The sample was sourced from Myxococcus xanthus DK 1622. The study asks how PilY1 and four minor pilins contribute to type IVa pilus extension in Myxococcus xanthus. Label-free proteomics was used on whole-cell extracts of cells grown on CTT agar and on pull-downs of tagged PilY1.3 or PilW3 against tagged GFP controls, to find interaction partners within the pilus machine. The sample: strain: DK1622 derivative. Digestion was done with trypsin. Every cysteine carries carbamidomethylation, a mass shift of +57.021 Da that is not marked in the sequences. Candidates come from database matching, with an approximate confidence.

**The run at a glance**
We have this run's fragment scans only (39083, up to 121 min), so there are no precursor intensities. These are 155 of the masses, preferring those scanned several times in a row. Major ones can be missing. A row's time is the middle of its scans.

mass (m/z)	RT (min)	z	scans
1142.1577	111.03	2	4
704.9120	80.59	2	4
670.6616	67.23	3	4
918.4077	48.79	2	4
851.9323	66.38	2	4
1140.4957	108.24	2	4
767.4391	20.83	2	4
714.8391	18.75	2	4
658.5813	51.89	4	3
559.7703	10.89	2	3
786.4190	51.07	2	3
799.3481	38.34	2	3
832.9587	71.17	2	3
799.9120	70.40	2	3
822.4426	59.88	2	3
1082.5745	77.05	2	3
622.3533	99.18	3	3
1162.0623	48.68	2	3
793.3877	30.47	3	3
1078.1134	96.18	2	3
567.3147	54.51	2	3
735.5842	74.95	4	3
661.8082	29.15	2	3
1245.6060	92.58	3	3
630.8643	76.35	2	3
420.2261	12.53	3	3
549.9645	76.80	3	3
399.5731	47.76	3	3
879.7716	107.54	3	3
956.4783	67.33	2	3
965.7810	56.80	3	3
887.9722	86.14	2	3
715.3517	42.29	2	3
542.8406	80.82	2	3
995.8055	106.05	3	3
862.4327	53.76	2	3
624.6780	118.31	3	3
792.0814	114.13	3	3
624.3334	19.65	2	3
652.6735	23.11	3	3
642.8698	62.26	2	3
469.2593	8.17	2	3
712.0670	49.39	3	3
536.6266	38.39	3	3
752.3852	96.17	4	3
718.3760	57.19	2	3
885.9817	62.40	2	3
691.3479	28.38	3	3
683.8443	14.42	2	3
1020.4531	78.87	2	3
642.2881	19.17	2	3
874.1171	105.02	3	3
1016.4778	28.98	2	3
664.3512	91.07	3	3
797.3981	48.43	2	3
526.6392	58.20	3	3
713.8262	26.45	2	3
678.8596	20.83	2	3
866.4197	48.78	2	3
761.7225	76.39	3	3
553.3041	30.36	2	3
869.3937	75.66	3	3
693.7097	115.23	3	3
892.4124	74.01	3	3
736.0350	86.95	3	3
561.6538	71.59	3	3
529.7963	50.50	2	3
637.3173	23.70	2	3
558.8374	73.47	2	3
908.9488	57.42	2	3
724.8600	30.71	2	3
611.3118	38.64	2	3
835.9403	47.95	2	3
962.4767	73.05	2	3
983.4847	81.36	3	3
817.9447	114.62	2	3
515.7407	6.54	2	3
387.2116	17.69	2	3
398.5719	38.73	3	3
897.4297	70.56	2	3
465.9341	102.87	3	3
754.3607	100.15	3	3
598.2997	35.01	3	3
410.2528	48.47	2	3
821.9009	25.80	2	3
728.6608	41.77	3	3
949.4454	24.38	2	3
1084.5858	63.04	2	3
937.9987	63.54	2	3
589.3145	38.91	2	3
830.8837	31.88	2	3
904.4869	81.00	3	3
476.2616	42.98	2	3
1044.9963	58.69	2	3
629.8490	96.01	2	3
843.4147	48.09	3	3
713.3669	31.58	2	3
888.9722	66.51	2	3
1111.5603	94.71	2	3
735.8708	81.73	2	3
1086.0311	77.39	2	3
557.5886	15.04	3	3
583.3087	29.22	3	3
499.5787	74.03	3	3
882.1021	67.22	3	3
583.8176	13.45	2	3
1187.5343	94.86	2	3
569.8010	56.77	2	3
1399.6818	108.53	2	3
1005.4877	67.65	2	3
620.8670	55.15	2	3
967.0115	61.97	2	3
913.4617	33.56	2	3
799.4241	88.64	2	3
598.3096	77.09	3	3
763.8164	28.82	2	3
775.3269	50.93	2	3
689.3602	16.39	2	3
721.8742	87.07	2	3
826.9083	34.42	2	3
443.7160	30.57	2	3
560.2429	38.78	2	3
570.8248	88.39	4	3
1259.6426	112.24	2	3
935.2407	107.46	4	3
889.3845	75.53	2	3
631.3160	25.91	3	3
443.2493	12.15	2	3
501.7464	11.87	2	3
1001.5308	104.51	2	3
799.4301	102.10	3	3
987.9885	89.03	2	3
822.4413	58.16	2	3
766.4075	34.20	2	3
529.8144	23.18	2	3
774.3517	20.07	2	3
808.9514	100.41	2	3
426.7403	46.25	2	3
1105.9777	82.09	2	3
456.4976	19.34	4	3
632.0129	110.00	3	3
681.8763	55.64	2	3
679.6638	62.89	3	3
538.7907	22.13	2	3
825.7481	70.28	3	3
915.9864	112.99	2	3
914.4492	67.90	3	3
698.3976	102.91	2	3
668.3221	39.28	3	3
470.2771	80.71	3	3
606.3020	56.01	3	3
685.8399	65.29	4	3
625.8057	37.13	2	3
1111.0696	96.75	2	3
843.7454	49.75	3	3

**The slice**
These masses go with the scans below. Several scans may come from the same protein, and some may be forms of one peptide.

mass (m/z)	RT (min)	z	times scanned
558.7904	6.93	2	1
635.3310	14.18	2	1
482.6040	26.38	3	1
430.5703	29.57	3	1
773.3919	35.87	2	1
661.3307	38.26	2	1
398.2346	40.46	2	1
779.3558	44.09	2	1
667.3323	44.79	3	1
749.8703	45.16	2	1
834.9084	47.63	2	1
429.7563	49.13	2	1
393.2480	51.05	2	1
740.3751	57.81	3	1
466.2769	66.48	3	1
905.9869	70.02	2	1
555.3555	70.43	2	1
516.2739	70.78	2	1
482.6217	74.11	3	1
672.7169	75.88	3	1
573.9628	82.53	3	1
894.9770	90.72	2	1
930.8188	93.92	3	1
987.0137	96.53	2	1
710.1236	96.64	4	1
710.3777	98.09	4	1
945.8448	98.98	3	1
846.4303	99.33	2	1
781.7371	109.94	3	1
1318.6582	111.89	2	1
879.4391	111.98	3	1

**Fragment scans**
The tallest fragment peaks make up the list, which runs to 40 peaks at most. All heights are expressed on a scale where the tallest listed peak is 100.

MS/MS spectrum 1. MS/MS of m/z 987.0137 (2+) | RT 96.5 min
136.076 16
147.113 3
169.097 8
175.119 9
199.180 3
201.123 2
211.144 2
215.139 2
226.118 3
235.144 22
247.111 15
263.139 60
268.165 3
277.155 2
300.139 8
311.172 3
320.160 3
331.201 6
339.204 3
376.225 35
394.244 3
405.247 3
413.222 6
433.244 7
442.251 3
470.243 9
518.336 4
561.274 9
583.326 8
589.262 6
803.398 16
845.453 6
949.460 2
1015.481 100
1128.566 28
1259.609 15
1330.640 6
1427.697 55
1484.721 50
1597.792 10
Ranked matches:
* VYLLGPAMLPDLENANSR, 99%
Source protein: DUF4340 domain-containing protein (MXAN_1550, Q1DC21)
Fragment matches:
* 136.076 = imm. Y
* 169.097 = int(PA)
* 175.119 = y1
* 211.144 = int(LP)
* 226.118 = int(GPA)
* 235.144 = a2
* 263.139 = b2
* 268.165 = int(LGP)
* 277.155 = int(YL)
* 300.139 = int(PAM)
* 339.204 = int(LGPA)
* 376.225 = b3
* 413.222 = int(PAML)
* 561.274 = y5
* 803.398 = y7
* 845.453 = b8
* 1015.481 = y9
* 1128.566 = y10
* 1259.609 = y11
* 1330.640 = y12
* 1427.697 = y13
* 1484.721 = y14
* 1597.792 = y15

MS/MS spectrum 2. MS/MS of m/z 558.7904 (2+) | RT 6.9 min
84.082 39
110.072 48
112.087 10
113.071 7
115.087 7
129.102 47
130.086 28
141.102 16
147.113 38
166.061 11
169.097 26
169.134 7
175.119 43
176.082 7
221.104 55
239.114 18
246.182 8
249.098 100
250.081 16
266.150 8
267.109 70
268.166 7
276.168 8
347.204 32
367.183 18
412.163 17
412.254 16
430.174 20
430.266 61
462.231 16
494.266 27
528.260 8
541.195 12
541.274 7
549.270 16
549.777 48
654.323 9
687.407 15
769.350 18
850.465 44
Ranked matches:
* EHYEKPSVK, 99%
Source protein: Small ribosomal subunit protein bS21 (rpsU, Q1D1W9)
Fragment matches:
* 84.082 = imm. K-NH3
* 110.072 = imm. H
* 129.102 = y1-H2O
* 130.086 = y1-NH3
* 147.113 = y1
* 239.114 = a2
* 246.182 = y2
* 249.098 = b2-H2O
* 267.109 = b2
* 412.163 = b3-H2O
* 412.254 = y4-H2O
* 430.174 = b3
* 430.266 = y4
* 494.266 = y8(2+)
* 549.777 = parent-H2O(2+)
* 687.407 = y6
* 850.465 = y7

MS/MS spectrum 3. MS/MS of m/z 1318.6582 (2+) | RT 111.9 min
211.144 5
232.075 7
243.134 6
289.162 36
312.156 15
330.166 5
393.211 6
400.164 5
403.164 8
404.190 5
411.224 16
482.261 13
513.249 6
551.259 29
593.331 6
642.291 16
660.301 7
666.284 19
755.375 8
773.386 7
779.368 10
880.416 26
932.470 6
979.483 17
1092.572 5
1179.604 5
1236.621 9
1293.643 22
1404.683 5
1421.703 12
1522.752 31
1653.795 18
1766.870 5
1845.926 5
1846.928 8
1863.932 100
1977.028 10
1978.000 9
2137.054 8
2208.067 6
Ranked matches:
* ELSVACLPLMTQGGSIVTLDFDNR, 99%
Source protein: Enoyl-[acyl-carrier-protein] reductase [NADH] (MXAN_6034, Q1CZK4)
Fragment matches:
* 211.144 = int(LP)
* 232.075 = int(AC)
* 243.134 = b2
* 289.162 = y2
* 312.156 = b3-H2O
* 330.166 = b3
* 404.190 = y3
* 411.224 = b4-H2O
* 482.261 = b5-H2O
* 551.259 = y4
* 642.291 = b6-H2O
* 660.301 = b6
* 666.284 = y5
* 755.375 = b7-H2O
* 773.386 = b7
* 779.368 = y6
* 880.416 = y7
* 932.470 = y17(2+)
* 979.483 = y8
* 1092.572 = y9
* 1179.604 = y10
* 1236.621 = y11
* 1293.643 = y12
* 1404.683 = y13-NH3
* 1421.703 = y13
* 1522.752 = y14
* 1653.795 = y15
* 1766.870 = y16
* 1845.926 = y17-H2O
* 1846.928 = y17-H2O+i
* 1863.932 = y17
* 1977.028 = y18
* 2137.054 = y19
* 2208.067 = y20

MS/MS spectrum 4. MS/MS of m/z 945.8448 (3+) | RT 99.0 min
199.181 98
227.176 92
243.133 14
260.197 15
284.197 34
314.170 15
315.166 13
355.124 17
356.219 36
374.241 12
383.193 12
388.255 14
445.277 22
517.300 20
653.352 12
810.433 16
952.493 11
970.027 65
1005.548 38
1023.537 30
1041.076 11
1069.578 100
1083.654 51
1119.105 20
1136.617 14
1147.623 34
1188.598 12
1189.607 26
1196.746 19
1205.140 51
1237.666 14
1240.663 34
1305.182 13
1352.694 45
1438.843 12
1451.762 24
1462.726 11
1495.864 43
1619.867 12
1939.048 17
Ranked matches:
* LLEAN[Deamidated]GVGAAPTELLNLGRDEAIEQLK, 90%
Source protein: TRAP transporter solute receptor, TAXI family (MXAN_2274, Q1DA28)
Fragment matches:
* 199.181 = a2
* 227.176 = b2
* 243.133 = int(LE)
* 260.197 = y2
* 314.170 = int(LEA)
* 356.219 = b3
* 388.255 = y3
* 517.300 = y4
* 970.027 = y17(2+)
* 1005.548 = y18(2+)
* 1041.076 = y19(2+)
* 1069.578 = y20(2+)
* 1119.105 = y21(2+)
* 1147.623 = y22(2+)
* 1205.140 = y23(2+)
* 1240.663 = y24(2+)
* 1305.182 = y25(2+)
* 1352.694 = y26-H2O(2+)
* 1939.048 = y17

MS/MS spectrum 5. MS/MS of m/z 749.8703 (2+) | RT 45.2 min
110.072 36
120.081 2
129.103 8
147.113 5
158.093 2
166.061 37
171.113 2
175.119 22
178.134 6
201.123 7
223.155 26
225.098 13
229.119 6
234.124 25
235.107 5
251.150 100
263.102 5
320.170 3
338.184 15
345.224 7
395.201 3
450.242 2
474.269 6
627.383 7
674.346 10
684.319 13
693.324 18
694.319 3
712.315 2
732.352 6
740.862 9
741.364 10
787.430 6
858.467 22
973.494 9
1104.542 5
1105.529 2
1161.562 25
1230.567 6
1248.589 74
Ranked matches:
* LHSGMDALAEEAVR, 99%
Source protein: DUF4340 domain-containing protein (MXAN_1550, Q1DC21)
Fragment matches:
* 110.072 = imm. H
* 158.093 = y1-NH3
* 171.113 = int(AV)
* 175.119 = y1
* 223.155 = a2
* 225.098 = int(HS)
* 251.150 = b2
* 320.170 = b3-H2O
* 338.184 = b3
* 345.224 = y3
* 395.201 = b4
* 474.269 = y4
* 674.346 = y6
* 684.319 = y13-H2O(2+)
* 693.324 = y13(2+)
* 712.315 = b7
* 740.862 = parent-H2O(2+)
* 741.364 = parent-NH3(2+)
* 787.430 = y7
* 858.467 = y8
* 973.494 = y9
* 1104.542 = y10
* 1161.562 = y11
* 1230.567 = y12-H2O
* 1248.589 = y12

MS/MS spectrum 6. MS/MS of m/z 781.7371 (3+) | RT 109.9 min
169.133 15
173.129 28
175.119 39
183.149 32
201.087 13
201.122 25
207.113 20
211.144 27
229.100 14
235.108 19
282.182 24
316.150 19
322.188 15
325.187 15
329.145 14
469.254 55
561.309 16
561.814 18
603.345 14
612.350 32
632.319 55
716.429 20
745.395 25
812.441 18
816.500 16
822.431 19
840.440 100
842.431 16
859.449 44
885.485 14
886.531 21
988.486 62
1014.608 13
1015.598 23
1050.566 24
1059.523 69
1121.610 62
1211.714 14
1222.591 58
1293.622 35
Ranked matches:
* EVNRIPMPLAYAENLYFFR, 99%
Source protein: TRAP transporter solute receptor, TAXI family (MXAN_2274, Q1DA28)
Fragment matches:
* 175.119 = y1
* 183.149 = int(IP-CO)
* 201.087 = int(AE)
* 201.122 = a2
* 207.113 = int(AY-CO)
* 211.144 = int(IP)
* 229.100 = int(PM)
* 235.108 = int(AY)
* 282.182 = int(PLA)
* 322.188 = y2
* 469.254 = y3
* 561.309 = b10(2+)
* 561.814 = b10(2+)+i
* 612.350 = b5
* 632.319 = y4
* 745.395 = y5
* 812.441 = a7
* 822.431 = b7-H2O
* 840.440 = b7
* 842.431 = y6-NH3
* 859.449 = y6
* 988.486 = y7
* 1050.566 = b9
* 1059.523 = y8
* 1121.610 = b10
* 1222.591 = y9
* 1293.622 = y10
Probably mixed in: TVDVSEGKDVTPVQAVLESLVR/3 at m/z 781.09, with b3 316.150, y5 603.345, y6 716.429, y8 886.531

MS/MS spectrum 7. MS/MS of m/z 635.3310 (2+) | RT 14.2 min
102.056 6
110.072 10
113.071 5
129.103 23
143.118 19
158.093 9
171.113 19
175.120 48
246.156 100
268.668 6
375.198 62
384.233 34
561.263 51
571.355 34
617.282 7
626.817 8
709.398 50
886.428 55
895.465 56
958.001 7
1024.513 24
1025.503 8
Ranked matches:
* VAGRPLDADEAR, 99%
Source protein: o-succinylbenzoate synthase (menC, Q1D6J8)
Fragment matches:
* 102.056 = imm. E
* 143.118 = a2
* 158.093 = y1-NH3
* 171.113 = b2
* 175.120 = y1
* 246.156 = y2
* 375.198 = y3
* 384.233 = b4
* 561.263 = y5
* 626.817 = parent-NH3(2+)
* 709.398 = b7
* 886.428 = y8
* 895.465 = b9
* 1024.513 = b10
* 1025.503 = y9-NH3

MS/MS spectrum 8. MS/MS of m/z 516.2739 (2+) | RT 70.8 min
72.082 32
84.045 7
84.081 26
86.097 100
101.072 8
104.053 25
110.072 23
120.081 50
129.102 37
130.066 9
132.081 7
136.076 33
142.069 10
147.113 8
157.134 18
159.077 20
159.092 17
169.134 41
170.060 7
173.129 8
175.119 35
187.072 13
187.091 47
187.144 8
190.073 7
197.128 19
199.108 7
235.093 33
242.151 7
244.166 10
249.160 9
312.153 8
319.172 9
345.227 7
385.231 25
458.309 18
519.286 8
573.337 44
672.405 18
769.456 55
Ranked matches:
* MMPVDLLGR, 99%
Source protein: DUF4340 domain-containing protein (MXAN_1550, Q1DC21)
Fragment matches:
* 72.082 = imm. V
* 86.097 = imm. L/I
* 104.053 = imm. M
* 169.134 = int(PV-CO)
* 175.119 = y1
* 197.128 = int(PV)
* 235.093 = a2
* 345.227 = y3
* 385.231 = y7(2+)
* 458.309 = y4
* 573.337 = y5
* 672.405 = y6
* 769.456 = y7

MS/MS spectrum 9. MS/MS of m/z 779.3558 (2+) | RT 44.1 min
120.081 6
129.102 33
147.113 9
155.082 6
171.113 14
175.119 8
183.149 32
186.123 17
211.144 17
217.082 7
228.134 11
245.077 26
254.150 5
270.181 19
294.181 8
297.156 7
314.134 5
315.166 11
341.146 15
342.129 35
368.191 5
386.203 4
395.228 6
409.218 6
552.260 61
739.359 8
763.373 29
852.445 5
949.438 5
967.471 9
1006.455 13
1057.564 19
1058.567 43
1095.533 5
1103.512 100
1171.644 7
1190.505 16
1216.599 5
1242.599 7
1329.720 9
Ranked matches:
* DEPLPGGEPQESFR, 90%
Source protein: DUF4340 domain-containing protein (MXAN_1550, Q1DC21)
Fragment matches:
* 120.081 = imm. F
* 155.082 = int(PG)
* 175.119 = y1
* 183.149 = int(PL-CO)
* 211.144 = int(PL)
* 217.082 = a2
* 245.077 = b2
* 314.134 = a3
* 341.146 = int(PGGE)
* 342.129 = b3
* 409.218 = y3
* 763.373 = y6
* 949.438 = y8
* 1006.455 = y9
* 1103.512 = y10
* 1216.599 = y11

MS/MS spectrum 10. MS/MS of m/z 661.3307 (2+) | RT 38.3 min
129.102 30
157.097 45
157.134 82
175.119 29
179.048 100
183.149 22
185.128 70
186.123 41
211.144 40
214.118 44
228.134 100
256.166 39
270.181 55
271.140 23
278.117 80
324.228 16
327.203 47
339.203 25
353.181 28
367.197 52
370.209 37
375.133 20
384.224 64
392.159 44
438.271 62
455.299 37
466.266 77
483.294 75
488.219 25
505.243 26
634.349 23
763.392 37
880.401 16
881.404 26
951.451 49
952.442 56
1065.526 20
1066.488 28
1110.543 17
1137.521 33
Ranked matches:
* ALADGMEATVTSR, 90%
Source protein: Oxidoreductase, molybdopterin-binding (MXAN_0850, Q1DE11)
Fragment matches:
* 157.134 = a2
* 175.119 = y1
* 185.128 = b2
* 256.166 = b3
* 353.181 = b4-H2O
* 375.133 = int(ADGM)
* 634.349 = y6
* 763.392 = y7
* 951.451 = y9
* 1066.488 = y10
* 1137.521 = y11

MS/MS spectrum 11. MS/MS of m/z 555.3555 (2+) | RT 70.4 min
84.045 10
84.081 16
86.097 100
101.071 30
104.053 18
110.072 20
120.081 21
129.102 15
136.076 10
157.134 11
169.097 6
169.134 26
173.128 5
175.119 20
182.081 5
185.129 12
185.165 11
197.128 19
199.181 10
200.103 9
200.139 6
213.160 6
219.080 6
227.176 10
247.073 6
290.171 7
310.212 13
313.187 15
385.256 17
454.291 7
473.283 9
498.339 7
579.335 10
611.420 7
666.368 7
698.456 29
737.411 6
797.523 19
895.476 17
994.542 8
Ranked matches:
* IAQVSLIPLR, 99%
Source protein: o-succinylbenzoate synthase (menC, Q1D6J8)
Fragment matches:
* 84.045 = imm. Q-NH3
* 86.097 = imm. L/I
* 101.071 = imm. Q
* 157.134 = a2
* 175.119 = y1
* 185.129 = b2
* 199.181 = int(LI-CO)
* 200.103 = int(AQ)
* 227.176 = int(LI)
* 313.187 = b3
* 385.256 = y3
* 454.291 = y8-H2O(2+)
* 498.339 = y4
* 611.420 = y5
* 698.456 = y6
* 797.523 = y7

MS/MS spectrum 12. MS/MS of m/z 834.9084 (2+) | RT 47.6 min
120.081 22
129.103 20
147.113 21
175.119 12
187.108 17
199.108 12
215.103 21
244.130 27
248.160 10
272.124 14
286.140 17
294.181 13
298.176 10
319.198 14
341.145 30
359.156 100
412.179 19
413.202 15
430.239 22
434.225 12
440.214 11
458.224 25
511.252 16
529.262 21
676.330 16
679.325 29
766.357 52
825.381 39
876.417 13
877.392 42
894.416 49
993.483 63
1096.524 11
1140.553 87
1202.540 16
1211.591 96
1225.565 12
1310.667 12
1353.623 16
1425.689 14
Ranked matches:
* SGVDVAFVQSGTSDATK, 99%
Source protein: TRAP transporter solute receptor, TAXI family (MXAN_2274, Q1DA28)
Fragment matches:
* 120.081 = imm. F
* 129.103 = y1-H2O
* 147.113 = y1
* 187.108 = int(VD-CO)
* 215.103 = int(VD)
* 244.130 = b3
* 248.160 = y2
* 272.124 = int(GVD)
* 286.140 = int(DVA)
* 319.198 = y3
* 341.145 = b4-H2O
* 359.156 = b4
* 434.225 = y4
* 440.214 = b5-H2O
* 458.224 = b5
* 511.252 = b6-H2O
* 529.262 = b6
* 676.330 = b7
* 679.325 = y7
* 766.357 = y8
* 877.392 = y9-NH3
* 894.416 = y9
* 993.483 = y10
* 1140.553 = y11
* 1211.591 = y12
* 1310.667 = y13
* 1425.689 = y14

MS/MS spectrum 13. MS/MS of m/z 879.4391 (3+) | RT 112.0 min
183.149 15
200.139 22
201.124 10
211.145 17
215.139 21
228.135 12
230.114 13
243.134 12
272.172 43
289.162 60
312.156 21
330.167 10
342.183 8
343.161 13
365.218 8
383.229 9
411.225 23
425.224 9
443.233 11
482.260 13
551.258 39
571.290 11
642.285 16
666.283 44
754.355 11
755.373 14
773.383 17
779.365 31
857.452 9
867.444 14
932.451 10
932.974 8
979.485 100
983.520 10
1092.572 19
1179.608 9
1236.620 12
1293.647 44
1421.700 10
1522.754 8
The same neutral mass as scan 3, at another charge and at about the same time. Shared peaks include scan 3's y6, y8, y9, y10, y11, y12, y13 and y14.
Ranked matches:
* ELSVACLPLMTQGGSIVTLDFDNR, 99%
Source protein: Enoyl-[acyl-carrier-protein] reductase [NADH] (MXAN_6034, Q1CZK4)
Fragment matches:
* 183.149 = int(LP-CO)
* 201.124 = int(LS)
* 211.145 = int(LP)
* 215.139 = a2
* 230.114 = int(TQ)
* 243.134 = b2
* 289.162 = y2
* 312.156 = b3-H2O
* 330.167 = b3
* 342.183 = int(PLM)
* 411.225 = b4-H2O
* 443.233 = int(PLMT)
* 482.260 = b5-H2O
* 551.258 = y4
* 571.290 = int(PLMTQ)
* 642.285 = b6-H2O
* 666.283 = y5
* 755.373 = b7-H2O
* 773.383 = b7
* 779.365 = y6
* 979.485 = y8
* 983.520 = b9
* 1092.572 = y9
* 1179.608 = y10
* 1236.620 = y11
* 1293.647 = y12
* 1421.700 = y13
* 1522.754 = y14

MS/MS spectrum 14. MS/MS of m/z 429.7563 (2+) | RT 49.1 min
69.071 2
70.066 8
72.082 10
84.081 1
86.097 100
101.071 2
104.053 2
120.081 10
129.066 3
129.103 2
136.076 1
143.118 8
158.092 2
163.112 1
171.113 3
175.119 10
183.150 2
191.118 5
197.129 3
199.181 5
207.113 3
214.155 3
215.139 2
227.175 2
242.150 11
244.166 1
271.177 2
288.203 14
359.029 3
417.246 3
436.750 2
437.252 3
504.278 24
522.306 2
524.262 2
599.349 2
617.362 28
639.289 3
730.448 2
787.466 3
Ranked matches:
* AGILSEIR, 99%
Source protein: Small ribosomal subunit protein bS21 (rpsU, Q1D1W9)
Fragment matches:
* 86.097 = imm. L/I
* 101.071 = a2
* 129.066 = b2
* 143.118 = int(GI-CO)
* 158.092 = y1-NH3
* 171.113 = int(GI)
* 175.119 = y1
* 199.181 = int(IL-CO)
* 214.155 = a3
* 227.175 = int(IL)
* 242.150 = b3
* 271.177 = y2-NH3
* 288.203 = y2
* 417.246 = y3
* 504.278 = y4
* 599.349 = y5-H2O
* 617.362 = y5
* 730.448 = y6
* 787.466 = y7

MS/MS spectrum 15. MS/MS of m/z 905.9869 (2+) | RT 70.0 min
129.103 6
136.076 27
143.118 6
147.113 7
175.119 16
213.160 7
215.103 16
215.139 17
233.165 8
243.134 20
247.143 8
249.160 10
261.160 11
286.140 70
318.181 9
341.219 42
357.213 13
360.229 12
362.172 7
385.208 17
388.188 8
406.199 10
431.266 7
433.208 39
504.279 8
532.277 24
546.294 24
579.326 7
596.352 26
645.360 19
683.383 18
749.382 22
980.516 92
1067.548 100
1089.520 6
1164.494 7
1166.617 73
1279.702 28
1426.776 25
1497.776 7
Ranked matches:
* VDAVFIVSPAESPPVQR, 99%
Source protein: TRAP transporter solute receptor, TAXI family (MXAN_2274, Q1DA28)
Fragment matches:
* 175.119 = y1
* 213.160 = int(IV)
* 215.103 = b2
* 233.165 = int(FI-CO)
* 247.143 = int(VF)
* 261.160 = int(FI)
* 286.140 = b3
* 318.181 = int(AVF)
* 357.213 = a4
* 360.229 = int(VFI)
* 385.208 = b4
* 431.266 = int(AVFI)
* 433.208 = int(DAVF)
* 504.279 = a5
* 532.277 = b5
* 579.326 = y5-NH3
* 596.352 = y5
* 645.360 = b6
* 683.383 = y6
* 980.516 = y9
* 1067.548 = y10
* 1166.617 = y11
* 1279.702 = y12
* 1426.776 = y13

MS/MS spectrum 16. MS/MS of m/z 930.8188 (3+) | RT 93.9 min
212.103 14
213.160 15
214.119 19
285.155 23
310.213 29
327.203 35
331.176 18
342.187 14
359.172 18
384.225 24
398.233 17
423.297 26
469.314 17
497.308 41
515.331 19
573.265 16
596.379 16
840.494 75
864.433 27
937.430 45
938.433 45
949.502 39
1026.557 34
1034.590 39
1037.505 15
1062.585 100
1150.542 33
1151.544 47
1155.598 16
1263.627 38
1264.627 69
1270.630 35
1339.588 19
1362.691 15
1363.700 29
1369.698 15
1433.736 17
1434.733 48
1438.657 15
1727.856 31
Ranked matches: unassigned
Part of the spectrum fits: LVGGVAVINVGAATETEMK/2 at m/z 930.00, with b2 213.160, b4 327.203, b6 497.308, b7 596.379, y9 937.430, y11 1150.542, y12 1263.627, y13 1362.691, y14 1433.736

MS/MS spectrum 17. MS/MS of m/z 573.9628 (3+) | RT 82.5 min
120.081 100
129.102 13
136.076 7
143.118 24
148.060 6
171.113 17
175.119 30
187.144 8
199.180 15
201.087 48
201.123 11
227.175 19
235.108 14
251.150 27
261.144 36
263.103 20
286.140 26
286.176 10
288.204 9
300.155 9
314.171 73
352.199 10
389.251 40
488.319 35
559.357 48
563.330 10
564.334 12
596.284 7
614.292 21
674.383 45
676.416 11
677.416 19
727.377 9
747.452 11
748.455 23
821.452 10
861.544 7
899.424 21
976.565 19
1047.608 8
Ranked matches:
* LHTFDLGDFDAVTIR, 99%
Source protein: DUF4340 domain-containing protein (MXAN_1550, Q1DC21)
Fragment matches:
* 120.081 = imm. F
* 175.119 = y1
* 201.123 = int(VT)
* 235.108 = int(FD-CO)
* 251.150 = b2
* 263.103 = int(FD)
* 288.204 = y2
* 352.199 = b3
* 389.251 = y3
* 488.319 = y4
* 559.357 = y5
* 596.284 = b5-H2O
* 614.292 = b5
* 674.383 = y6
* 727.377 = b6
* 821.452 = y7
* 899.424 = b8
Probably mixed in: VADLAIFQLR/2 at m/z 573.34, with b2 171.113, b3 286.140, y4 563.330, y5 676.416, y6 747.452

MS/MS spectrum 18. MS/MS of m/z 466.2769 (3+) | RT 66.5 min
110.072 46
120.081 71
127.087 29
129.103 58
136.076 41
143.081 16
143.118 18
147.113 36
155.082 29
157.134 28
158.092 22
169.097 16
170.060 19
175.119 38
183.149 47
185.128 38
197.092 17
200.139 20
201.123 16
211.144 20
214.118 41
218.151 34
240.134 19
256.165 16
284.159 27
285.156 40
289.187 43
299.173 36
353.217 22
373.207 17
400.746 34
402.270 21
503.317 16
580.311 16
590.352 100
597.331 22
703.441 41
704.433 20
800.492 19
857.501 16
Ranked matches:
* VNALAAGPLSTIAAK, 99%
Source protein: Enoyl-[acyl-carrier-protein] reductase [NADH] (MXAN_6034, Q1CZK4)
Fragment matches:
* 127.087 = int(GP-CO)
* 129.103 = y1-H2O
* 143.081 = int(AA)
* 147.113 = y1
* 155.082 = int(GP)
* 157.134 = int(AL-CO)
* 183.149 = int(PL-CO)
* 185.128 = int(AL)
* 197.092 = b2-NH3
* 200.139 = y2-H2O
* 201.123 = y2-NH3
* 211.144 = int(PL)
* 214.118 = b2
* 218.151 = y2
* 256.165 = int(ALA)
* 285.156 = b3
* 289.187 = y3
* 299.173 = int(NAL)
* 373.207 = int(STIA)
* 400.746 = y8(2+)
* 402.270 = y4
* 503.317 = y5
* 580.311 = b7-NH3
* 590.352 = y6
* 597.331 = b7
* 703.441 = y7
* 800.492 = y8
* 857.501 = y9

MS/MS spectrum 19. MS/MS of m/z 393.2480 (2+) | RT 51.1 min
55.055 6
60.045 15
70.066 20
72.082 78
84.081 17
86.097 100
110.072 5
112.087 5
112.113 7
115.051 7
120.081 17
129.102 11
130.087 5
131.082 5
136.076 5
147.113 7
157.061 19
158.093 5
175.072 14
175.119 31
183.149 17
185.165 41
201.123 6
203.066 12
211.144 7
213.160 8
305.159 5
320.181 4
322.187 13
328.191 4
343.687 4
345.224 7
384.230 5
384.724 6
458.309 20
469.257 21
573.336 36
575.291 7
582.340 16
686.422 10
Ranked matches:
* VLDLGLR, 99%
Source protein: Oxidoreductase, molybdopterin-binding (MXAN_0850, Q1DE11)
Fragment matches:
* 72.082 = imm. V
* 86.097 = imm. L/I
* 112.087 = imm. R-NH3
* 158.093 = y1-NH3
* 175.119 = y1
* 185.165 = a2
* 213.160 = b2
* 328.191 = b3
* 345.224 = y3
* 458.309 = y4
* 573.336 = y5
* 686.422 = y6

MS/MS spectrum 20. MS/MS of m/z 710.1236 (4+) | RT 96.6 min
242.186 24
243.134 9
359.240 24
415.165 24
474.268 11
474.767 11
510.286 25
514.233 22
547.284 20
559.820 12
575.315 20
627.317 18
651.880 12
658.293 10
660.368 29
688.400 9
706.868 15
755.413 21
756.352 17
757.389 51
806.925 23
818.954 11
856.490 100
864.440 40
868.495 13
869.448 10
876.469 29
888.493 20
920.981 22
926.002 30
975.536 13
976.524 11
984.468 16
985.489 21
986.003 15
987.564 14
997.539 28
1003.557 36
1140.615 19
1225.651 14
Ranked matches:
* LKPGMEVLELDVTNSAHFPALTDALR, 90%
Source protein: Enoyl-[acyl-carrier-protein] reductase [NADH] (MXAN_6034, Q1CZK4)
Fragment matches:
* 242.186 = b2
* 243.134 = int(LE)
* 359.240 = y3
* 415.165 = int(PGME)
* 474.268 = y4
* 514.233 = int(PGMEV)
* 575.315 = y5
* 627.317 = int(PGMEVL)
* 688.400 = y6
* 706.868 = y13(2+)
* 755.413 = b7
* 757.389 = y14(2+)
* 806.925 = y15(2+)
* 856.490 = y8
* 864.440 = y16(2+)
* 868.495 = b8
* 920.981 = y17(2+)
* 997.539 = b9
* 1003.557 = y9
* 1140.615 = y10
* 1225.651 = b11

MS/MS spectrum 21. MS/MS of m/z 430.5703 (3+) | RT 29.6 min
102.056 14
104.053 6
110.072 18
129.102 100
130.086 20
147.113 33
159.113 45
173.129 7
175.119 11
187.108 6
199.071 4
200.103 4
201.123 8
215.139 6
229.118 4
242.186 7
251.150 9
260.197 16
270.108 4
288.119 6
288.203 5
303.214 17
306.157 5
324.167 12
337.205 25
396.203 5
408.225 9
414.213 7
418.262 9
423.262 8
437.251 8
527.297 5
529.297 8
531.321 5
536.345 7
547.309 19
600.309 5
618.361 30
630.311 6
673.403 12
Ranked matches:
* VKEGESIESALK, 90%
Source protein: Small ribosomal subunit protein bS21 (rpsU, Q1D1W9)
Fragment matches:
* 102.056 = imm. E
* 129.102 = y1-H2O
* 130.086 = y1-NH3
* 147.113 = y1
* 201.123 = y4-NH3(2+)
* 242.186 = y2-H2O
* 260.197 = y2
* 270.108 = int(ESA-H2O)
* 288.119 = int(ESA)
* 418.262 = y4
* 529.297 = y5-H2O
* 547.309 = y5
* 630.311 = b6

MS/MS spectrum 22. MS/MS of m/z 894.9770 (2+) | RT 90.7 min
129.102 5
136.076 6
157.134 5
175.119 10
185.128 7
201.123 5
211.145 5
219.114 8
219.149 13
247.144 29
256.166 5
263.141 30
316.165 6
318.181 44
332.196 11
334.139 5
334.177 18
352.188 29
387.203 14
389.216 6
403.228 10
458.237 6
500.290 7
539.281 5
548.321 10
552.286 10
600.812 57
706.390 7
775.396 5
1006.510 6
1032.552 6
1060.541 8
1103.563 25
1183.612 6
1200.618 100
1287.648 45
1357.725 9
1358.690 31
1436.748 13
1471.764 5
Ranked matches:
* VFALASPPGGWGTPYLR, 99%
Source protein: DUF4340 domain-containing protein (MXAN_1550, Q1DC21)
Fragment matches:
* 136.076 = imm. Y
* 157.134 = int(AL-CO)
* 175.119 = y1
* 185.128 = int(AL)
* 219.114 = int(FA)
* 219.149 = a2
* 247.144 = b2
* 256.166 = int(ALA)
* 318.181 = b3
* 332.196 = int(FAL)
* 548.321 = y4
* 552.286 = y10(2+)
* 600.812 = y11(2+)
* 706.390 = y6
* 1006.510 = y9
* 1103.563 = y10
* 1200.618 = y11
* 1287.648 = y12
* 1358.690 = y13
* 1471.764 = y14

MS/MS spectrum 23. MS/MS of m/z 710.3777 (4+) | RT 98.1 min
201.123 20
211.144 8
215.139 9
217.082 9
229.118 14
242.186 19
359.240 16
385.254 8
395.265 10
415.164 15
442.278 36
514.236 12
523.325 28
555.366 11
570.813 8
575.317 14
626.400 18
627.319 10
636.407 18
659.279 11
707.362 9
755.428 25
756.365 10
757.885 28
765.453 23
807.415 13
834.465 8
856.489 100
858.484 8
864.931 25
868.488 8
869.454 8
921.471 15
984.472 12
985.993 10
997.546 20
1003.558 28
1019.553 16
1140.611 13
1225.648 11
Relative to scan 20, the neutral mass is about 1.02 Da heavier. Recurring here: that scan's b8, b9, b11, y3, y5, y8, y9 and y10. Moved by the same mass, divided by the ion's charge: that scan's y13(2+) to 707.362, y14(2+) to 757.885, y15(2+) to 807.415, y16(2+) to 864.931, y17(2+) to 921.471.
Ranked matches:
* LKPGMEVLELDVTN[Deamidated]SAHFPALTDALR, 85%
Source protein: Enoyl-[acyl-carrier-protein] reductase [NADH] (MXAN_6034, Q1CZK4)
Fragment matches:
* 201.123 = int(VT)
* 215.139 = int(LT)
* 217.082 = int(TN[Deamidated])
* 229.118 = int(EV)
* 242.186 = b2
* 359.240 = y3
* 415.164 = int(PGME)
* 514.236 = int(PGMEV)
* 570.813 = y10(2+)
* 575.317 = y5
* 627.319 = int(PGMEVL)
* 707.362 = y13(2+)
* 757.885 = y14(2+)
* 807.415 = y15(2+)
* 856.489 = y8
* 864.931 = y16(2+)
* 868.488 = b8
* 921.471 = y17(2+)
* 985.993 = y18(2+)
* 997.546 = b9
* 1003.558 = y9
* 1140.611 = y10
* 1225.648 = b11

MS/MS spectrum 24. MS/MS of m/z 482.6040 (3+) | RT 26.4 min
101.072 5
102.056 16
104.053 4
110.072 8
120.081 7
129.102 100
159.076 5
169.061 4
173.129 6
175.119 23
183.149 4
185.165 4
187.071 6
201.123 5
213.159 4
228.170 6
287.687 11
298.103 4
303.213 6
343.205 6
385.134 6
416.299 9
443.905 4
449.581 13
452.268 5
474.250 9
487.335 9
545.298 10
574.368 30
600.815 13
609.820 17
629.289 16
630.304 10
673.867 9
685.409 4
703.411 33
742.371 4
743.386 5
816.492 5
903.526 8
Against scan 21, the neutral mass is about 156.10 Da heavier. Recurring here: scan 21's b6. Moved by the same mass: that scan's y1 to 303.213 (y2 here), y2 to 416.299 (y3 here), y4 to 574.368 (y5 here), y5 to 703.411 (y6 here).
Ranked matches:
* VKEGESIESALKR, 99%
Source protein: Small ribosomal subunit protein bS21 (rpsU, Q1D1W9)
Fragment matches:
* 102.056 = imm. E
* 159.076 = int(SA)
* 169.061 = int(EG-H2O)
* 173.129 = int(SI-CO)
* 175.119 = y1
* 187.071 = int(EG)
* 201.123 = int(SI)
* 228.170 = b2
* 287.687 = y5(2+)
* 303.213 = y2
* 343.205 = y6-H2O(2+)
* 416.299 = y3
* 449.581 = y12(3+)
* 452.268 = y8(2+)
* 487.335 = y4
* 545.298 = y10(2+)
* 574.368 = y5
* 600.815 = y11-H2O(2+)
* 609.820 = y11(2+)
* 630.304 = b6
* 673.867 = y12(2+)
* 703.411 = y6
* 743.386 = b7
* 816.492 = y7
* 903.526 = y8

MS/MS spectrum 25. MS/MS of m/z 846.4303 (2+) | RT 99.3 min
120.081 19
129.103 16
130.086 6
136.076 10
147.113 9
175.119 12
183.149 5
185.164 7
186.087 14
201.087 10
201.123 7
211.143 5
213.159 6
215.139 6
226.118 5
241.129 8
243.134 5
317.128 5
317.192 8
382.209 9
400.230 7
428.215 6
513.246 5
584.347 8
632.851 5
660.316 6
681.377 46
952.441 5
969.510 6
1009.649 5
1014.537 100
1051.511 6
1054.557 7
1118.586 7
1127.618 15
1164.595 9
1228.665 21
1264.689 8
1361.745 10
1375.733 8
Ranked matches:
* GGAMFTLPAFDVVGGPR, 90%
Source protein: Oxidoreductase, molybdopterin-binding (MXAN_0850, Q1DE11)
Fragment matches:
* 120.081 = imm. F
* 175.119 = y1
* 183.149 = int(LP-CO)
* 186.087 = b3
* 211.143 = int(LP)
* 215.139 = int(TL)
* 317.128 = b4
* 584.347 = y6
* 660.316 = b7-H2O
* 1014.537 = y10
* 1127.618 = y11
* 1228.665 = y12
* 1375.733 = y13

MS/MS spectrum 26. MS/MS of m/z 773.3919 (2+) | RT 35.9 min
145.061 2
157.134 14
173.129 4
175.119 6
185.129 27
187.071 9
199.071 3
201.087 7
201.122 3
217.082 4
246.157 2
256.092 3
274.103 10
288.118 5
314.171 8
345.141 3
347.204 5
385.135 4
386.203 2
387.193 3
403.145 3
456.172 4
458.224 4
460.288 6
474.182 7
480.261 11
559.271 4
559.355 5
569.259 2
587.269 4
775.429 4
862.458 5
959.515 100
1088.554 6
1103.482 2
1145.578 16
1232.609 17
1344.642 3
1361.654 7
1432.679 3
Ranked matches:
* IAESGEPSSEVLTAR, 99%
Source protein: TRAP transporter solute receptor, TAXI family (MXAN_2274, Q1DA28)
Fragment matches:
* 145.061 = int(SG)
* 157.134 = a2
* 175.119 = y1
* 185.129 = b2
* 187.071 = int(GE)
* 199.071 = int(ES-H2O)
* 201.087 = int(AE)
* 217.082 = int(ES)
* 246.157 = y2
* 256.092 = int(ESG-H2O)
* 274.103 = int(ESG)
* 288.118 = int(AES)
* 314.171 = b3
* 345.141 = int(AESG)
* 347.204 = y3
* 403.145 = int(ESGE)
* 458.224 = b5
* 460.288 = y4
* 480.261 = y9(2+)
* 559.271 = a6
* 559.355 = y5
* 569.259 = b6-H2O
* 587.269 = b6
* 775.429 = y7
* 862.458 = y8
* 959.515 = y9
* 1088.554 = y10
* 1145.578 = y11
* 1232.609 = y12
* 1361.654 = y13
* 1432.679 = y14

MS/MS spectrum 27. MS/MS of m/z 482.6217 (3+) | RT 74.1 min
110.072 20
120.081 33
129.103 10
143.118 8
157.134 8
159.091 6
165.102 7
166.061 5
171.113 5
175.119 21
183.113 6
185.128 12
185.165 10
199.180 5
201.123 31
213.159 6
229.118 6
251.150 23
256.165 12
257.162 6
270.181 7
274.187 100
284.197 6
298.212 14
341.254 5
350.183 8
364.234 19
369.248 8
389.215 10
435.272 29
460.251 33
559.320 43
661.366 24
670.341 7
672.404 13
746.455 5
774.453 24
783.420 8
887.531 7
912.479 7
Ranked matches:
* IHLAPELLVADVR, 99%
Source protein: Oxidoreductase, molybdopterin-binding (MXAN_0850, Q1DE11)
Fragment matches:
* 110.072 = imm. H
* 143.118 = int(VA-CO)
* 157.134 = int(LA-CO)
* 171.113 = int(VA)
* 175.119 = y1
* 185.128 = int(LA)
* 185.165 = int(LV-CO)
* 213.159 = int(LV)
* 251.150 = b2
* 257.162 = y2-NH3
* 274.187 = y2
* 284.197 = int(LVA)
* 364.234 = b3
* 389.215 = y3
* 435.272 = b4
* 460.251 = y4
* 559.320 = y5
* 661.366 = b6
* 672.404 = y6
* 746.455 = a7
* 774.453 = b7
* 887.531 = b8

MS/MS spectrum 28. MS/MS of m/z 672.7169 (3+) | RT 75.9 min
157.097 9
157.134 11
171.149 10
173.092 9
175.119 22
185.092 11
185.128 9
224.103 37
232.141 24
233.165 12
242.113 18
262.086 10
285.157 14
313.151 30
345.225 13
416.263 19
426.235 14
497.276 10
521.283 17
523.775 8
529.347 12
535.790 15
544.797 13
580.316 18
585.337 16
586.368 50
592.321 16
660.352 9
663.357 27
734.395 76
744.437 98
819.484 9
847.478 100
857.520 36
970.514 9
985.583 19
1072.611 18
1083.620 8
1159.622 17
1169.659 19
Ranked matches:
* AGAAHLAAALPSGALASGLAIGR, 99%
Source protein: o-succinylbenzoate synthase (menC, Q1D6J8)
Fragment matches:
* 157.097 = int(PS-CO)
* 157.134 = int(LA-CO)
* 175.119 = y1
* 185.092 = int(PS)
* 185.128 = int(LA)
* 224.103 = int(PSG-H2O)
* 232.141 = y2
* 242.113 = int(PSG)
* 313.151 = int(PSGA)
* 345.225 = y3
* 416.263 = y4
* 426.235 = int(PSGAL)
* 497.276 = int(PSGALA)
* 521.283 = b6
* 529.347 = y5
* 535.790 = b13-H2O(2+)
* 544.797 = b13(2+)
* 580.316 = b14(2+)
* 585.337 = y13(2+)
* 586.368 = y6
* 592.321 = b7
* 663.357 = b8
* 734.395 = b9
* 744.437 = y8
* 819.484 = a10
* 847.478 = b10
* 857.520 = y9
* 985.583 = y11
* 1072.611 = y12
* 1159.622 = b14
* 1169.659 = y13

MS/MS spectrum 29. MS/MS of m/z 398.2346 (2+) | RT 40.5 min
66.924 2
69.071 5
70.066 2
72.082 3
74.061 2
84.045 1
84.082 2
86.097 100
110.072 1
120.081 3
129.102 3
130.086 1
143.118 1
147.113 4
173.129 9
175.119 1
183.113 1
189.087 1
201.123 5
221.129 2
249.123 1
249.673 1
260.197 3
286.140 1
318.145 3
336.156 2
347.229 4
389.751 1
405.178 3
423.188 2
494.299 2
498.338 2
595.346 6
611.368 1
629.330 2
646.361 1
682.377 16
Ranked matches:
* ISTFSLK, 99%
Source protein: Enoyl-[acyl-carrier-protein] reductase [NADH] (MXAN_6034, Q1CZK4)
Fragment matches:
* 74.061 = imm. T
* 84.082 = imm. K-NH3
* 86.097 = imm. L/I
* 120.081 = imm. F
* 129.102 = y1-H2O
* 130.086 = y1-NH3
* 147.113 = y1
* 173.129 = a2
* 183.113 = b2-H2O
* 189.087 = int(ST)
* 201.123 = b2
* 221.129 = int(TF-CO)
* 249.123 = int(TF)
* 260.197 = y2
* 318.145 = int(STF-H2O)
* 336.156 = int(STF)
* 347.229 = y3
* 423.188 = int(STFS)
* 494.299 = y4
* 595.346 = y5
* 682.377 = y6

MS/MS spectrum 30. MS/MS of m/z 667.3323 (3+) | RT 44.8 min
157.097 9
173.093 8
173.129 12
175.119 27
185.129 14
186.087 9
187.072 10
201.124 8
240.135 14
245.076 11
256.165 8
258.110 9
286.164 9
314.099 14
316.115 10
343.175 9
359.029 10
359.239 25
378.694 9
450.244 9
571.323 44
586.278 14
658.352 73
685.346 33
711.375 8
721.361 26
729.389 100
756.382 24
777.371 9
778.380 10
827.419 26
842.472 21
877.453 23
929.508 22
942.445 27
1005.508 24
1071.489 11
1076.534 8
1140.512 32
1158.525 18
Ranked matches:
* RAPCTVAADESLASPDALR, 99%
Source protein: o-succinylbenzoate synthase (menC, Q1D6J8)
Fragment matches:
* 173.129 = int(TV-CO)
* 175.119 = y1
* 185.129 = int(LA)
* 187.072 = int(AD)
* 201.124 = int(TV)
* 245.076 = int(DE)
* 258.110 = int(AAD)
* 286.164 = y5(2+)
* 316.115 = int(ADE)
* 343.175 = b6(2+)
* 359.239 = y3
* 378.694 = b7(2+)
* 571.323 = y5
* 586.278 = b5
* 658.352 = y6
* 685.346 = b6
* 711.375 = y7-H2O
* 729.389 = y7
* 756.382 = b7
* 827.419 = b8
* 842.472 = y8
* 929.508 = y9
* 942.445 = b9
* 1071.489 = b10
* 1140.512 = b11-H2O
* 1158.525 = b11

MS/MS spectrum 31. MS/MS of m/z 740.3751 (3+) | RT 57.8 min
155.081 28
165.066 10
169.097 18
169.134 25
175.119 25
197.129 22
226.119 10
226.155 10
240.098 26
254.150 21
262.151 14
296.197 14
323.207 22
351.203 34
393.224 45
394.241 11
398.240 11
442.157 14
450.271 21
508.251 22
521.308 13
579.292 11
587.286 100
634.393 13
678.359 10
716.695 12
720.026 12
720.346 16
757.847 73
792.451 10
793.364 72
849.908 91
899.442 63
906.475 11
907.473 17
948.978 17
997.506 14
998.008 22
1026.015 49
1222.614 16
Ranked matches:
* APGPVVLAPEDAPERPDDFAR, 99%
Source protein: DUF4340 domain-containing protein (MXAN_1550, Q1DC21)
Fragment matches:
* 155.081 = int(PG)
* 169.097 = b2
* 169.134 = int(PV-CO)
* 175.119 = y1
* 197.129 = int(PV)
* 226.119 = b3
* 254.150 = int(GPV)
* 296.197 = int(PVV)
* 351.203 = int(PGPV)
* 393.224 = y3
* 450.271 = int(PGPVV)
* 508.251 = y4
* 521.308 = b6
* 587.286 = y10(2+)
* 634.393 = b7
* 716.695 = y20(3+)
* 757.847 = y13(2+)
* 793.364 = y14(2+)
* 849.908 = y15(2+)
* 899.442 = y16(2+)
* 948.978 = y17(2+)
* 997.506 = y18(2+)
* 998.008 = y18(2+)+i
* 1026.015 = y19(2+)

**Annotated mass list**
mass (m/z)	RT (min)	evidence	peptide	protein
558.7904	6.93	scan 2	EHYEKPSVK	rpsU
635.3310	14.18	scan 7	VAGRPLDADEAR	menC
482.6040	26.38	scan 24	VKEGESIESALKR	rpsU
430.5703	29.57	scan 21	VKEGESIESALK	rpsU
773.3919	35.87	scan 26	IAESGEPSSEVLTAR	TRAP transporter solute receptor, TAXI family (Q1DA28)
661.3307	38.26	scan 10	ALADGMEATVTSR	Oxidoreductase, molybdopterin-binding (Q1DE11)
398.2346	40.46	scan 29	ISTFSLK	Enoyl-[acyl-carrier-protein] reductase [NADH] (Q1CZK4)
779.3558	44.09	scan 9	DEPLPGGEPQESFR	DUF4340 domain-containing protein (Q1DC21)
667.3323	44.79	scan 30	RAPCTVAADESLASPDALR	menC
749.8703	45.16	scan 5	LHSGMDALAEEAVR	DUF4340 domain-containing protein (Q1DC21)
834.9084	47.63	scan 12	SGVDVAFVQSGTSDATK	TRAP transporter solute receptor, TAXI family (Q1DA28)
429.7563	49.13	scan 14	AGILSEIR	rpsU
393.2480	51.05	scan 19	VLDLGLR	Oxidoreductase, molybdopterin-binding (Q1DE11)
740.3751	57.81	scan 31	APGPVVLAPEDAPERPDDFAR	DUF4340 domain-containing protein (Q1DC21)
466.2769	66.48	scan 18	VNALAAGPLSTIAAK	Enoyl-[acyl-carrier-protein] reductase [NADH] (Q1CZK4)
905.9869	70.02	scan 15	VDAVFIVSPAESPPVQR	TRAP transporter solute receptor, TAXI family (Q1DA28)
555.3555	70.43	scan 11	IAQVSLIPLR	menC
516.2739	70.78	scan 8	MMPVDLLGR	DUF4340 domain-containing protein (Q1DC21)
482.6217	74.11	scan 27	IHLAPELLVADVR	Oxidoreductase, molybdopterin-binding (Q1DE11)
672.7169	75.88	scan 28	AGAAHLAAALPSGALASGLAIGR	menC
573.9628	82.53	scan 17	LHTFDLGDFDAVTIR	DUF4340 domain-containing protein (Q1DC21)
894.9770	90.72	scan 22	VFALASPPGGWGTPYLR	DUF4340 domain-containing protein (Q1DC21)
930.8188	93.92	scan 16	unassigned	-
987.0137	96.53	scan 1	VYLLGPAMLPDLENANSR	DUF4340 domain-containing protein (Q1DC21)
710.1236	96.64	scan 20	LKPGMEVLELDVTNSAHFPALTDALR	Enoyl-[acyl-carrier-protein] reductase [NADH] (Q1CZK4)
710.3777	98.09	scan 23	LKPGMEVLELDVTN[Deamidated]SAHFPALTDALR	Enoyl-[acyl-carrier-protein] reductase [NADH] (Q1CZK4)
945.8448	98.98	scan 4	LLEAN[Deamidated]GVGAAPTELLNLGRDEAIEQLK	TRAP transporter solute receptor, TAXI family (Q1DA28)
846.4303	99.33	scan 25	GGAMFTLPAFDVVGGPR	Oxidoreductase, molybdopterin-binding (Q1DE11)
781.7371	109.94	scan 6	EVNRIPMPLAYAENLYFFR	TRAP transporter solute receptor, TAXI family (Q1DA28)
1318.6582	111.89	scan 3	ELSVACLPLMTQGGSIVTLDFDNR	Enoyl-[acyl-carrier-protein] reductase [NADH] (Q1CZK4)
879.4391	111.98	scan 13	ELSVACLPLMTQGGSIVTLDFDNR	Enoyl-[acyl-carrier-protein] reductase [NADH] (Q1CZK4)

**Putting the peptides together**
- Scans 1, 5, 8, 9, 17, 22 and 31: 7 peptides of DUF4340 domain-containing protein (MXAN_1550, Q1DC21). These scans cover residues 187-203, 210-227, 233-247, 261-281, 290-312 and 347-360 of its 371 residues.
- Scans 2, 14, 21 and 24: 4 peptides of Small ribosomal subunit protein bS21 (rpsU, Q1D1W9). These scans cover residues 6-18, 26-33 and 36-44 of its 64 residues.
- Scans 3, 13, 18, 20, 23 and 29: 4 peptides of Enoyl-[acyl-carrier-protein] reductase [NADH] (MXAN_6034, Q1CZK4). These scans cover residues 53-78, 117-147 and 181-195 of its 272 residues.
- Scans 4, 6, 12, 15 and 26: 5 peptides of TRAP transporter solute receptor, TAXI family (MXAN_2274, Q1DA28). These scans cover residues 97-113, 164-190, 194-210, 405-423 and 437-451 of its 455 residues.
- Scans 7, 11, 28 and 30: 4 peptides of o-succinylbenzoate synthase (menC, Q1D6J8). These scans cover residues 3-12, 183-194, 254-272 and 330-352 of its 386 residues.
- Scans 10, 19, 25 and 27: 4 peptides of Oxidoreductase, molybdopterin-binding (MXAN_0850, Q1DE11). These scans cover residues 264-280, 449-455, 502-514 and 574-586 of its 669 residues.